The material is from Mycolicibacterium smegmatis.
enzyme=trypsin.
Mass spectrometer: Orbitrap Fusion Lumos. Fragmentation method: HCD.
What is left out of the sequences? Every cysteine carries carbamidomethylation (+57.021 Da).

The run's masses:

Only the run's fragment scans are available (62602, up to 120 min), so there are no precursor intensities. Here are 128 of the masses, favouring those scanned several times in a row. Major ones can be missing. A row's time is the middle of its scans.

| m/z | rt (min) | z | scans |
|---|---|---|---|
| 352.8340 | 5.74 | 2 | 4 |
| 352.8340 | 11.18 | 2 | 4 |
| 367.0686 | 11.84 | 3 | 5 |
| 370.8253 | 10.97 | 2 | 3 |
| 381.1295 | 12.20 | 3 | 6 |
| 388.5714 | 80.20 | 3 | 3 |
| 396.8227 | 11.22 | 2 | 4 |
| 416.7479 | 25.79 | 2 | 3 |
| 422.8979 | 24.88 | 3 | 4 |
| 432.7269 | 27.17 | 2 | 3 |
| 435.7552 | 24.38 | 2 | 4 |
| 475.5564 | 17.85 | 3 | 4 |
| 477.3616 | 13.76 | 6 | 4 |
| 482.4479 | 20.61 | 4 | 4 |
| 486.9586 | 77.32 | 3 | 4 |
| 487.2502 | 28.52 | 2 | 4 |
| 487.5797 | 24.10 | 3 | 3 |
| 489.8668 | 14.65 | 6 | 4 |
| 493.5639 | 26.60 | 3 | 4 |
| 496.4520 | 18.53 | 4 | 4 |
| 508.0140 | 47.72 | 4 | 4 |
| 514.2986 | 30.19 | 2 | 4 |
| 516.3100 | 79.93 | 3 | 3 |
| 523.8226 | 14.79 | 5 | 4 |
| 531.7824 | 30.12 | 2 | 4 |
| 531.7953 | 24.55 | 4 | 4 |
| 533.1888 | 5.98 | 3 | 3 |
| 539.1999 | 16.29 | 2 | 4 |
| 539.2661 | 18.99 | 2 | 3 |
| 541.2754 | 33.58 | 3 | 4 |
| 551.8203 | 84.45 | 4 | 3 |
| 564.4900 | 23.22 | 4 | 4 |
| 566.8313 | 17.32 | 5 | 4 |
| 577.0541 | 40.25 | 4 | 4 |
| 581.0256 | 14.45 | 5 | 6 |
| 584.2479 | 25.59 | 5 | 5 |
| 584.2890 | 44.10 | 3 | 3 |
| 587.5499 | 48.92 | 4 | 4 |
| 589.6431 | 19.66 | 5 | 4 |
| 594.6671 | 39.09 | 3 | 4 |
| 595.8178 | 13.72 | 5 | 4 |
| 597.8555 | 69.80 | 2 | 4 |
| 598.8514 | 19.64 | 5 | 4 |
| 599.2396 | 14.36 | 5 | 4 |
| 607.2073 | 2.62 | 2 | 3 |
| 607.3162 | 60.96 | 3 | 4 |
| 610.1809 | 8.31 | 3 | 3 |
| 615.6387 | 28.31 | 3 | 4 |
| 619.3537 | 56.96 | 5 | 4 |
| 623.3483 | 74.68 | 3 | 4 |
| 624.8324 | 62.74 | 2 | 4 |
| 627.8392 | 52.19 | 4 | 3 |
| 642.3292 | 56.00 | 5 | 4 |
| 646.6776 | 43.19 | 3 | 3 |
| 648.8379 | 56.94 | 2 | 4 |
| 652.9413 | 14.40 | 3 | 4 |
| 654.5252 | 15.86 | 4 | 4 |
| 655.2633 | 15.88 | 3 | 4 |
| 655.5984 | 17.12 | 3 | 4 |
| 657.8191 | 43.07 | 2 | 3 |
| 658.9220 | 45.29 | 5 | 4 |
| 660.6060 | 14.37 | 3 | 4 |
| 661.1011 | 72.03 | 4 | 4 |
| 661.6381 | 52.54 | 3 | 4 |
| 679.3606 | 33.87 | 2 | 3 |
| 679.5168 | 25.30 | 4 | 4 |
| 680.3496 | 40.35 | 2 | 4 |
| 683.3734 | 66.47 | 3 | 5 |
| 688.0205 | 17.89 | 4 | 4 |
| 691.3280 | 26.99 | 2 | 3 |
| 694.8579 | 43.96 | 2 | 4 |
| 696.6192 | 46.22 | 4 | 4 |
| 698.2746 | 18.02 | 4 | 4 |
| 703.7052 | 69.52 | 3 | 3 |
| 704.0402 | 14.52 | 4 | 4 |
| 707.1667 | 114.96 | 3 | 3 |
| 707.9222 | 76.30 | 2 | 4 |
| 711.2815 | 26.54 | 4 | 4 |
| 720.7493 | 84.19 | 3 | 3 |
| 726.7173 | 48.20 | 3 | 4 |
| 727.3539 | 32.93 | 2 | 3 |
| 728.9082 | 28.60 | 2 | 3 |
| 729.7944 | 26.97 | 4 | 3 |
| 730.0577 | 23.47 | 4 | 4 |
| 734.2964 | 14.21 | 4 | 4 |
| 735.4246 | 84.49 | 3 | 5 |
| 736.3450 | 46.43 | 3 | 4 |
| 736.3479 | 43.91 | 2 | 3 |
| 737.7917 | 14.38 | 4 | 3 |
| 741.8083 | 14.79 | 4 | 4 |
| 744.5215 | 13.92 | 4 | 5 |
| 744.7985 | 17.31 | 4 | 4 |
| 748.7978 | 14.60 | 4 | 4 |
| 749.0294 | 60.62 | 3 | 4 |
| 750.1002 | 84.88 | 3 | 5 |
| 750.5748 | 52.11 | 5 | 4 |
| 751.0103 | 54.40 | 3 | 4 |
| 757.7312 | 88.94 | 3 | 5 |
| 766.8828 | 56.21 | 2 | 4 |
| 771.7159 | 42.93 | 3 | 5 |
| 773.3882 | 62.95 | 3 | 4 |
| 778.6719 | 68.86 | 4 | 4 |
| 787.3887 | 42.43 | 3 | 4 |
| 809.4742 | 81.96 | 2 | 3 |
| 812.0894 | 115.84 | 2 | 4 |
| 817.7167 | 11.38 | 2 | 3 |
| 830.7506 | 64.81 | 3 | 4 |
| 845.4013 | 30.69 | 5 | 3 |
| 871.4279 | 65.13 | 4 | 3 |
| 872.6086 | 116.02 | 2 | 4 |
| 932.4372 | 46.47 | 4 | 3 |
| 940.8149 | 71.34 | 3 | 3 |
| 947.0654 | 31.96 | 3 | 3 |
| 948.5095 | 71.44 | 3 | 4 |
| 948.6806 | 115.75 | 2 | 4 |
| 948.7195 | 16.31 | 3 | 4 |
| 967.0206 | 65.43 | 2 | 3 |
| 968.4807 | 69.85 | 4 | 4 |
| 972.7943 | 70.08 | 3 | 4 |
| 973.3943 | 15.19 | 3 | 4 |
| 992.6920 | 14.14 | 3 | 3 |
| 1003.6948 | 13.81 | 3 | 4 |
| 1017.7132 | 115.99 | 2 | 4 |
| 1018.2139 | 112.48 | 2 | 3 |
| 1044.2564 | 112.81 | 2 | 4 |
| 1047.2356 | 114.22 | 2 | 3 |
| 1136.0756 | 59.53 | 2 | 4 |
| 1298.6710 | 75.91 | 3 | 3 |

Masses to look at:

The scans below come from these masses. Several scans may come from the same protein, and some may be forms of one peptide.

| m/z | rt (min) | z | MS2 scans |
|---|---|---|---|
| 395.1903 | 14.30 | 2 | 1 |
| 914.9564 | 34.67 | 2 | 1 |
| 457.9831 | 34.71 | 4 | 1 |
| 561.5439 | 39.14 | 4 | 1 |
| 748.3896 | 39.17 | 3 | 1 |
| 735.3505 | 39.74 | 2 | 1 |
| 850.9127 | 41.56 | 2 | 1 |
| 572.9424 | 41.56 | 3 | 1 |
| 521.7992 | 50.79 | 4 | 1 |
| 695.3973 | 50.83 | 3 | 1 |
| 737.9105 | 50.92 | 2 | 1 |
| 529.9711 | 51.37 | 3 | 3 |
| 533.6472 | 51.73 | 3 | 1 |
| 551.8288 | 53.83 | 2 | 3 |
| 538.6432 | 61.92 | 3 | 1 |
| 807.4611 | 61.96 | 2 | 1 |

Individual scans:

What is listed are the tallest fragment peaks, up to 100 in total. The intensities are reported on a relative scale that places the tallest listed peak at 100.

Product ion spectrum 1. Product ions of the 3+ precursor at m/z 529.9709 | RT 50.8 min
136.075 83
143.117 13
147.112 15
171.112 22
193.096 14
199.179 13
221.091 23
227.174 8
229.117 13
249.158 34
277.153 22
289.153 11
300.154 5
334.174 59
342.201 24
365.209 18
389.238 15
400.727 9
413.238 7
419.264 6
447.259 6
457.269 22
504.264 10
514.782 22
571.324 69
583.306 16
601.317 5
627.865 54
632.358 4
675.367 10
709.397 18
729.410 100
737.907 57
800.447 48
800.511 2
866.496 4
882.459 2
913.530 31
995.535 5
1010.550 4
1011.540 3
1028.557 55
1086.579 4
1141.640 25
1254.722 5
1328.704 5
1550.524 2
Interpreted peaks:
y1 +K	147.112
y3 +LE	389.238
y4 +D	504.264
y5 +K	632.358
y6 +P	729.410
y6(2+)	365.209
y7 +A	800.447
y7(2+)	400.727
y8 +L	913.530
y8(2+)	457.269
y9 +D	1028.557
y9(2+)	514.782
y10 +L	1141.640
y10(2+)	571.324
y11 +L	1254.722
y11(2+)	627.865
y12(2+) +Y	709.397
y13(2+) +G	737.907
b2 +LG	171.112
b3 +Y	334.174
b4 +L	447.259
b6 +LD	675.367
y9-H2O	1010.550
y9-NH3	1011.540
a2	143.117
a4	419.264
internal-GY-CO	193.096
internal-LL-CO	199.179
internal-GY	221.091
internal-LL	227.174
internal-LD	229.117
internal-YL-CO	249.158
internal-YL	277.153
internal-DLA	300.154
internal-LLD	342.201
internal-LDLA	413.238
internal-PKDLE	583.306
Imm-Y	136.075
Best candidate: LGYLLDLAPKDLEK, high
Protein: DNA-directed RNA polymerase subunit beta' (rpoC, A0QS66)

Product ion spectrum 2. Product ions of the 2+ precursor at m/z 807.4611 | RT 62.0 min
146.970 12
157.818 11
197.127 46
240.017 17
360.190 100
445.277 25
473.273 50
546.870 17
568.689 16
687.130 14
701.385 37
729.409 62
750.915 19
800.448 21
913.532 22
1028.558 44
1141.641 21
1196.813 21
Against scan 1, this peptide measures about 26.02 Da heavier. Shared peaks include scan 1's y6, y7, y8, y9 and y10. Shifted by that mass: that scan's b2 to 197.127, b3 to 360.190, b4 to 473.273, b6 to 701.385.
Interpreted peaks:
y6	729.409
y7 +A	800.448
y8 +L	913.532
y9 +D	1028.558
y10 +L	1141.641
b2 +[+26.0157]-LG	197.127
b3 +Y	360.190
b4 +L	473.273
b6 +LD	701.385
a4	445.277
Best candidate: [+26.0157]-LGYLLDLAPKDLEK, medium
Protein: DNA-directed RNA polymerase subunit beta' (rpoC, A0QS66), if the peptide is right

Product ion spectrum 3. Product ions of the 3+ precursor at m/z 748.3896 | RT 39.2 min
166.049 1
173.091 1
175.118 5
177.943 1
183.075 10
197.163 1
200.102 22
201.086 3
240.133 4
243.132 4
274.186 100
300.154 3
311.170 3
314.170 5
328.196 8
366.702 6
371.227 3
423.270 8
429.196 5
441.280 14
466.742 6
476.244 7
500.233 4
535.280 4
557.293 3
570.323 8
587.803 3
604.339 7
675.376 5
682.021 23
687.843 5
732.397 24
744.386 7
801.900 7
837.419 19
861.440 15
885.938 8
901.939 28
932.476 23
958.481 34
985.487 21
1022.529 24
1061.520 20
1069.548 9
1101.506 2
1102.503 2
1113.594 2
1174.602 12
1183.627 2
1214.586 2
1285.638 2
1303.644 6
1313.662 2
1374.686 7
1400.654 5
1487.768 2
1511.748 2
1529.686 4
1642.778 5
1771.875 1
Interpreted peaks:
y1 +R	175.118
y2 +V	274.186
y4 +SD	476.244
y5 +K	604.339
y6 +A	675.376
y7 +G	732.397
y7(2+)	366.702
y8 +E	861.440
y9 +A	932.476
y9(2+)	466.742
y10 +E	1061.520
y11 +L	1174.602
y11(2+)	587.803
y12 +E	1303.644
y13 +A	1374.686
y13(2+)	687.843
y14 +L	1487.768
y14(2+)	744.386
y15(2+) +D	801.900
y16(2+) +A	837.419
y17(2+) +E	901.939
y18(2+) +L	958.481
y19(2+) +K	1022.529
y19(3+)	682.021
b2 +AQ	200.102
b3 +K	328.196
b4 +L	441.280
b5 +E	570.323
b10	1069.548
b10(2+)	535.280
b14	1511.748
b19(2+)	985.487
y12-H2O	1285.638
b2-NH3	183.075
b3-NH3	311.170
b4-H2O	423.270
internal-EA-CO	173.091
internal-EA	201.086
internal-LE	243.132
internal-ADL	300.154
internal-LEA	314.170
internal-KLE	371.227
internal-LEAD	429.196
Best candidate: AQKLEADLAELEAEGAKSDVR, high
Protein: DNA-directed RNA polymerase subunit beta' (rpoC, A0QS66)

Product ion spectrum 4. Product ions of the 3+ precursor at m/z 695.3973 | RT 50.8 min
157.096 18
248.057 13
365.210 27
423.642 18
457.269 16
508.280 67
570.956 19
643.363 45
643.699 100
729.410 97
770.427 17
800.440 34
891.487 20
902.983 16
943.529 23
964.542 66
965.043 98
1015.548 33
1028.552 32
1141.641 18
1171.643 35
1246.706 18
Relative to scan 1, the neutral mass is about 496.28 Da heavier. The peaks in common include scan 1's y6, y6(2+), y7, y8(2+), y9 and y10. Shifted by that mass: scan 1's b4 to 943.529 (b9 here), b6 to 1171.643 (b11 here).
Interpreted peaks:
y6	729.410
y6(2+)	365.210
y7 +A	800.440
y8(2+) +L	457.269
y9 +D	1028.552
y10 +L	1141.641
y17(2+)	964.542
y17(3+)	643.363
b2 +GV	157.096
b9	943.529
b11 +LD	1171.643
y17(3+)+i	643.699
y17(2+)+i	965.043
Best candidate: GVPSRLGYLLDLAPKDLEK, fairly high
Protein: DNA-directed RNA polymerase subunit beta' (rpoC, A0QS66)

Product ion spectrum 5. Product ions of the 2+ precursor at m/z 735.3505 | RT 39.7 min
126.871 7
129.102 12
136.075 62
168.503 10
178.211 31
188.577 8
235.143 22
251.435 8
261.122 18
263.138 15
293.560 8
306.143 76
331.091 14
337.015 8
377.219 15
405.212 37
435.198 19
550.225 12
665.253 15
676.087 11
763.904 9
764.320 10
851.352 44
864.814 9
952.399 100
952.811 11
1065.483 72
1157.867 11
Interpreted peaks:
y3 +EMR	435.198
y4 +D	550.225
y5 +D	665.253
y6 +V	764.320
y7 +S	851.352
y8 +T	952.399
y9 +I	1065.483
b3 +AAY	306.143
b4 +V	405.212
a4	377.219
internal-YV-CO	235.143
internal-YV	263.138
Imm-Y	136.075
Best candidate: AAYVITSVDDEMR, high
Protein: DNA-directed RNA polymerase subunit beta' (rpoC, A0QS66)

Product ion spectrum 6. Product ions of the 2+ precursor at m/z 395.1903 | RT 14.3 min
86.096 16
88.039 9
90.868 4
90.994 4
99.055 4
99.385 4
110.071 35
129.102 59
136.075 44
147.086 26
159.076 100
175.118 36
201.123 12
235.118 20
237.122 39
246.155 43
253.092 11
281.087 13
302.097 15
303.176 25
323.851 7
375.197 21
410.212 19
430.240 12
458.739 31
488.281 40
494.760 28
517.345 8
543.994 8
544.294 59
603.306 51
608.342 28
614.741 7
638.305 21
Interpreted peaks:
y1 +R	175.118
y2 +A	246.155
y3 +E	375.197
y4 +L	488.281
y5 +D	603.306
b3 +DAD	302.097
a1	88.039
a2	159.076
Imm-L/I	86.096
Best candidate: DADLEAR, fairly high
Protein: DNA-directed RNA polymerase subunit beta' (rpoC, A0QS66)

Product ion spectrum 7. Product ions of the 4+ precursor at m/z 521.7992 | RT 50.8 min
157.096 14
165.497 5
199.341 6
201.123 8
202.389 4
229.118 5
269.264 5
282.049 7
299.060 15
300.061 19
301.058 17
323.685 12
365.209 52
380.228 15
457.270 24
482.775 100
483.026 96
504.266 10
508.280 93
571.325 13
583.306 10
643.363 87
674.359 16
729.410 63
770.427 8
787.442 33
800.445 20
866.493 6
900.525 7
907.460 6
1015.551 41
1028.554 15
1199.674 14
Same neutral mass as scan 4, at another charge and at about the same time. Recurring here: scan 4's b2, y6, y6(2+), y7, y8(2+), y9 and y17(3+).
Interpreted peaks:
y4	504.266
y6 +PK	729.410
y6(2+)	365.209
y7 +A	800.445
y8(2+) +L	457.270
y9 +D	1028.554
y10(2+) +L	571.325
y17(3+)	643.363
y17(4+)	482.775
b2 +GV	157.096
internal-PKDLE	583.306
internal-PSRLGY	674.359
y17(4+)+i	483.026
Best candidate: GVPSRLGYLLDLAPKDLEK, fairly high
Protein: DNA-directed RNA polymerase subunit beta' (rpoC, A0QS66)

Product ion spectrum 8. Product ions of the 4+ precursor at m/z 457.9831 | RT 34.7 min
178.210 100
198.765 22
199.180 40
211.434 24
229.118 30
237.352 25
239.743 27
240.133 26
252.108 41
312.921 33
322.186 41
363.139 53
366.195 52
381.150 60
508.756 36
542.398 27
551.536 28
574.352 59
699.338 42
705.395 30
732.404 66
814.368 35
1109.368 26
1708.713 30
Interpreted peaks:
y5	574.352
y6 +M	705.395
b2 +HN	252.108
b3 +E	381.150
y9-H2O(2+)	508.756
b3-H2O	363.139
Best candidate: HNELSTLEAEMAVEKK, fairly high
Protein: DNA-directed RNA polymerase subunit beta' (rpoC, A0QS66)

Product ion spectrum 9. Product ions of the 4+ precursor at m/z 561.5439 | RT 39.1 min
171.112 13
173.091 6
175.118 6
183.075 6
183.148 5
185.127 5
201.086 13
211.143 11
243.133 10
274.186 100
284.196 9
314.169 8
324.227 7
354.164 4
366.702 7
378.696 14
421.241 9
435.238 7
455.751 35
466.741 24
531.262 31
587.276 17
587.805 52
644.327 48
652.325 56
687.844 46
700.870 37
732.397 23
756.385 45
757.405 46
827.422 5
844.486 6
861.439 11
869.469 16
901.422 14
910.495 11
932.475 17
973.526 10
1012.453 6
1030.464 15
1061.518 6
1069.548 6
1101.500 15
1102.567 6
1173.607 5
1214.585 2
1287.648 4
Same neutral mass as scan 3, at another charge and at about the same time. Recurring here: scan 3's y7, y7(2+), y8, y9, y9(2+), y10, y11(2+) and y13(2+).
Interpreted peaks:
y1 +R	175.118
y2 +V	274.186
y7	732.397
y7(2+)	366.702
y8 +E	861.439
y9 +A	932.475
y9(2+)	466.741
y10 +E	1061.518
y10(2+)	531.262
y11(2+) +L	587.805
y12(2+) +E	652.325
y13(2+) +A	687.844
b7	756.385
b7(2+)	378.696
b8 +L	869.469
b8(2+)	435.238
b10 +AE	1069.548
b2-NH3	183.075
internal-EA-CO	173.091
internal-LA	185.127
internal-EA	201.086
internal-LE	243.133
internal-LEA	314.169
Best candidate: AQKLEADLAELEAEGAKSDVR, high
Protein: DNA-directed RNA polymerase subunit beta' (rpoC, A0QS66)

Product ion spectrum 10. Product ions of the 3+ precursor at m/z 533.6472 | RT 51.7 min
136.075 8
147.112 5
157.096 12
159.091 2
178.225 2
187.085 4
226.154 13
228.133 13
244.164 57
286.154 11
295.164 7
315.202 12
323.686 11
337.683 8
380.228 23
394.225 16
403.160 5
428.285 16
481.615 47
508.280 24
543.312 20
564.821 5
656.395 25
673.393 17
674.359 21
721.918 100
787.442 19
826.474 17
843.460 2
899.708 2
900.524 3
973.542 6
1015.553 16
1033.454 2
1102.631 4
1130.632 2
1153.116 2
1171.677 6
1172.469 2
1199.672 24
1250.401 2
Compared with scan 7, the neutral mass is about 485.25 Da lighter. Recurring here: scan 7's b2. Moved by the same mass, divided by the ion's charge: scan 7's y6 to 244.164 (y2 here), y7 to 315.202 (y3 here), y9 to 543.312 (y5 here), y17(3+) to 481.615 (y13(3+) here).
Interpreted peaks:
y1 +K	147.112
y2 +P	244.164
y3 +A	315.202
y4 +L	428.285
y5 +D	543.312
y6 +L	656.395
y12(2+)	673.393
y13(2+) +P	721.918
y13(3+)	481.615
b2 +GV	157.096
a3	226.154
internal-PSRLGY	674.359
Imm-Y	136.075
Best candidate: GVPSRLGYLLDLAPK, high
Protein: DNA-directed RNA polymerase subunit beta' (rpoC, A0QS66)

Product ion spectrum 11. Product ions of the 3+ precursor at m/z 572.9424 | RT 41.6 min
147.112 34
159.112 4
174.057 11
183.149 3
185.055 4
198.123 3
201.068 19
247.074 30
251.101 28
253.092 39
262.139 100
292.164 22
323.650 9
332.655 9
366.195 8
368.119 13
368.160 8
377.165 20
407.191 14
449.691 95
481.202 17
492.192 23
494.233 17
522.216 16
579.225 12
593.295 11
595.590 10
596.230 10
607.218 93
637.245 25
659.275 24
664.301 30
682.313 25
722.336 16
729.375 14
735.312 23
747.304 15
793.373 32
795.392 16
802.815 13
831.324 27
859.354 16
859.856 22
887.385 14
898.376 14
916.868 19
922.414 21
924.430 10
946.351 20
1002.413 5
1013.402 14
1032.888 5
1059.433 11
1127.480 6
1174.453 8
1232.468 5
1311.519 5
Interpreted peaks:
y1 +K	147.112
y5	593.295
y6 +E	722.336
y7 +A	793.373
y8 +E	922.414
b4	494.233
b6 +ST	682.313
b7 +L	795.392
b8 +E	924.430
y7-CH4SO	729.375
b6-H2O	664.301
b6-H2O(2+)	332.655
Best candidate: HNELSTLEAEM[+15.9949]AVEK, high
Protein: DNA-directed RNA polymerase subunit beta' (rpoC, A0QS66)

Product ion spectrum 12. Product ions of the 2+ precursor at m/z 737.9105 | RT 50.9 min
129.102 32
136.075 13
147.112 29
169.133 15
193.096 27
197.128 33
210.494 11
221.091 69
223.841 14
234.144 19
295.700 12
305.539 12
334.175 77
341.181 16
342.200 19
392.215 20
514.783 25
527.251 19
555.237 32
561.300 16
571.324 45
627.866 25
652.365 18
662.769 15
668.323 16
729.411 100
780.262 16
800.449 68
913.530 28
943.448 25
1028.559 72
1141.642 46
Compared with scan 1, this peptide measures about 113.08 Da lighter. Shared peaks include that scan's y6, y7, y8, y9, y9(2+), y10, y10(2+) and y11(2+). Shifted by that mass: scan 1's b3 to 221.091 (b2 here), b4 to 334.175 (b3 here).
Interpreted peaks:
y1 +K	147.112
y6	729.411
y7 +A	800.449
y8 +L	913.530
y9 +D	1028.559
y9(2+)	514.783
y10 +L	1141.642
y10(2+)	571.324
y11(2+) +L	627.866
b2 +GY	221.091
b3 +L	334.175
y1-H2O	129.102
y7-NH3(2+)	392.215
a2	193.096
internal-PKD	341.181
internal-LLD	342.200
Imm-Y	136.075
Best candidate: GYLLDLAPKDLEK, high
Protein: DNA-directed RNA polymerase subunit beta' (rpoC, A0QS66)

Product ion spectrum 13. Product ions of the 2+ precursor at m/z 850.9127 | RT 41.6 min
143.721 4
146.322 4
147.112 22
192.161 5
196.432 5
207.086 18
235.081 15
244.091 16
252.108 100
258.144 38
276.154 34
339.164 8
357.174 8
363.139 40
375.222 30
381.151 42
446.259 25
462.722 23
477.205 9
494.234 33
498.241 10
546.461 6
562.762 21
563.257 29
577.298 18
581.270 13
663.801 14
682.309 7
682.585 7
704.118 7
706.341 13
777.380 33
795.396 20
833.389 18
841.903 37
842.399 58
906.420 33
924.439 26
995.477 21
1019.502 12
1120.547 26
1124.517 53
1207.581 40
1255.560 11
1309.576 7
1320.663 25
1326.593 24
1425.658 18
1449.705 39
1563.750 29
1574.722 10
Compared with scan 11, the neutral mass is about 15.99 Da lighter. Shared peaks include scan 11's b4, b6, b7, b8 and y1. Shifted by that mass: scan 11's y5 to 577.298, y6 to 706.341, y7 to 777.380, y8 to 906.420.
Interpreted peaks:
y1 +K	147.112
y2 +E	276.154
y3 +V	375.222
y4 +A	446.259
y5 +M	577.298
y6 +E	706.341
y7 +A	777.380
y8 +E	906.420
y9 +L	1019.502
y10 +T	1120.547
y11 +S	1207.581
y12 +L	1320.663
y13 +E	1449.705
y14 +N	1563.750
b2 +HN	252.108
b3 +E	381.151
b4 +L	494.234
b5 +S	581.270
b6 +T	682.309
b7 +L	795.396
b8 +E	924.439
b8(2+)	462.722
b9 +A	995.477
b9(2+)	498.241
b10 +E	1124.517
b10(2+)	562.762
b11 +M	1255.560
b12 +A	1326.593
b12(2+)	663.801
b13 +V	1425.658
y2-H2O	258.144
b2-NH3	235.081
b3-H2O	363.139
b4-NH3	477.205
b5-H2O	563.257
b12-NH3	1309.576
precursor-H2O(2+)	841.903
precursor-NH3(2+)	842.399
internal-NE	244.091
internal-NEL-H2O	339.164
internal-NEL	357.174
Best candidate: HNELSTLEAEMAVEK, high
Protein: DNA-directed RNA polymerase subunit beta' (rpoC, A0QS66)

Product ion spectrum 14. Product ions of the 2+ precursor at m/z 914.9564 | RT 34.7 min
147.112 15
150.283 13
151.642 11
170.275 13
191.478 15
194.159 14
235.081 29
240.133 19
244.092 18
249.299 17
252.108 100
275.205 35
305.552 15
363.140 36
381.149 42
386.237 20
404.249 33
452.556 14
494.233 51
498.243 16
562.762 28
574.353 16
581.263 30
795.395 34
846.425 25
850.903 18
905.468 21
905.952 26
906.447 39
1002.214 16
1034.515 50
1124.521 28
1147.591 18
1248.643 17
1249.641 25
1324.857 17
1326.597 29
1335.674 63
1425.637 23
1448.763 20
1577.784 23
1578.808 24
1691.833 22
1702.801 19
The same neutral mass as scan 8, in a different charge state and at about the same time. Shared peaks include scan 8's b2, b3 and y5.
Interpreted peaks:
y1 +K	147.112
y2 +K	275.205
y3 +E	404.249
y5 +AV	574.353
y8 +AEM	905.468
y9 +E	1034.515
y10 +L	1147.591
y11 +T	1248.643
y12 +S	1335.674
y13 +L	1448.763
y14 +E	1577.784
y15 +N	1691.833
y15(2+)	846.425
b2 +HN	252.108
b3 +E	381.149
b4 +L	494.233
b5 +S	581.263
b7 +TL	795.395
b9(2+) +EA	498.243
b10 +E	1124.521
b10(2+)	562.762
b12 +MA	1326.597
y3-H2O	386.237
b2-NH3	235.081
b3-H2O	363.140
precursor-H2O(2+)	905.952
precursor-NH3(2+)	906.447
internal-NE	244.092
y11+i	1249.641
Best candidate: HNELSTLEAEMAVEKK, high
Protein: DNA-directed RNA polymerase subunit beta' (rpoC, A0QS66)

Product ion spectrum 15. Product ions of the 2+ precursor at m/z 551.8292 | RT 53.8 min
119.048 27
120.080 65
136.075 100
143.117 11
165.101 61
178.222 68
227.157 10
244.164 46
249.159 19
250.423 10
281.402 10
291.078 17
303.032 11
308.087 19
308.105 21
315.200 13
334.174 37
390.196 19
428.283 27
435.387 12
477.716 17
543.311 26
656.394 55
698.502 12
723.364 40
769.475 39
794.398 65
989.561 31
Compared with scan 1, this peptide measures about 485.25 Da lighter. The peaks in common include scan 1's b3. Shifted by that mass: scan 1's y6 to 244.164 (y2 here), y7 to 315.200 (y3 here), y8 to 428.283 (y4 here), y9 to 543.311 (y5 here), y10 to 656.394 (y6 here).
Interpreted peaks:
y2 +PK	244.164
y3 +A	315.200
y4 +L	428.283
y5 +D	543.311
y6 +L	656.394
y7 +L	769.475
y9 +GY	989.561
b3 +LGY	334.174
a2	143.117
Imm-Y	136.075
Best candidate: LGYLLDLAPK, high
Protein: DNA-directed RNA polymerase subunit beta' (rpoC, A0QS66)

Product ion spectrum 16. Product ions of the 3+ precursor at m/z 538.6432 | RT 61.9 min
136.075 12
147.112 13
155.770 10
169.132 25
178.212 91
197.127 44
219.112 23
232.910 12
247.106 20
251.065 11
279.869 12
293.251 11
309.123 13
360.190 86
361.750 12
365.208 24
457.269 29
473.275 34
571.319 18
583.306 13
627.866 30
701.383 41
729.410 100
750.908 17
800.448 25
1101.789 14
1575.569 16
Against scan 1, the neutral mass is about 26.02 Da heavier. Recurring here: that scan's y1, y6, y6(2+), y7, y8(2+), y10(2+) and y11(2+). Shifted by that mass: scan 1's b2 to 197.127, b3 to 360.190, b4 to 473.275, b6 to 701.383.
Interpreted peaks:
y1 +K	147.112
y6	729.410
y6(2+)	365.208
y7 +A	800.448
y8(2+) +L	457.269
y10(2+) +LD	571.319
y11(2+) +L	627.866
b2 +[+26.0157]-LG	197.127
b3 +Y	360.190
b4 +L	473.275
b6 +LD	701.383
a2	169.132
internal-PKDLE	583.306
Imm-Y	136.075
Best candidate: [+26.0157]-LGYLLDLAPKDLEK, fairly high
Protein: DNA-directed RNA polymerase subunit beta' (rpoC, A0QS66)

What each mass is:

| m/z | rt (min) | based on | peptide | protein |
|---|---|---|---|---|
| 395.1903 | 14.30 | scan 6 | DADLEAR | rpoC |
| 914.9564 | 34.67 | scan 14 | HNELSTLEAEMAVEKK | rpoC |
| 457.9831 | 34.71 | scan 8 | HNELSTLEAEMAVEKK | rpoC |
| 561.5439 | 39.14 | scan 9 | AQKLEADLAELEAEGAKSDVR | rpoC |
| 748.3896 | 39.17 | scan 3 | AQKLEADLAELEAEGAKSDVR | rpoC |
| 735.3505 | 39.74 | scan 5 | AAYVITSVDDEMR | rpoC |
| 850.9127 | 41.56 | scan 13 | HNELSTLEAEMAVEK | rpoC |
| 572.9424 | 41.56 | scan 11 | HNELSTLEAEM[+15.9949]AVEK | rpoC |
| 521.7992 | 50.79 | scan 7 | GVPSRLGYLLDLAPKDLEK | rpoC |
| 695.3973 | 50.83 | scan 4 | GVPSRLGYLLDLAPKDLEK | rpoC |
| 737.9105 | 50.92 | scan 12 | GYLLDLAPKDLEK | rpoC |
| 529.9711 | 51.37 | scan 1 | LGYLLDLAPKDLEK | rpoC |
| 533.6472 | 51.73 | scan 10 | GVPSRLGYLLDLAPK | rpoC |
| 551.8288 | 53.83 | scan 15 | LGYLLDLAPK | rpoC |
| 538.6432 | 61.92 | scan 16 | [+26.0157]-LGYLLDLAPKDLEK | rpoC |
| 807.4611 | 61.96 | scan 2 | [+26.0157]-LGYLLDLAPKDLEK (uncertain) | rpoC, if the peptide is right |

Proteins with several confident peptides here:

- Scans 1, 3, 4, 5, 6, 7, 8, 9, 10, 11, 12, 13, 14, 15 and 16: 10 peptides of DNA-directed RNA polymerase subunit beta' (rpoC, A0QS66). These scans cover residues 109-127, 132-160 and 167-194 of its 1317 residues. Scan 2 may belong here too.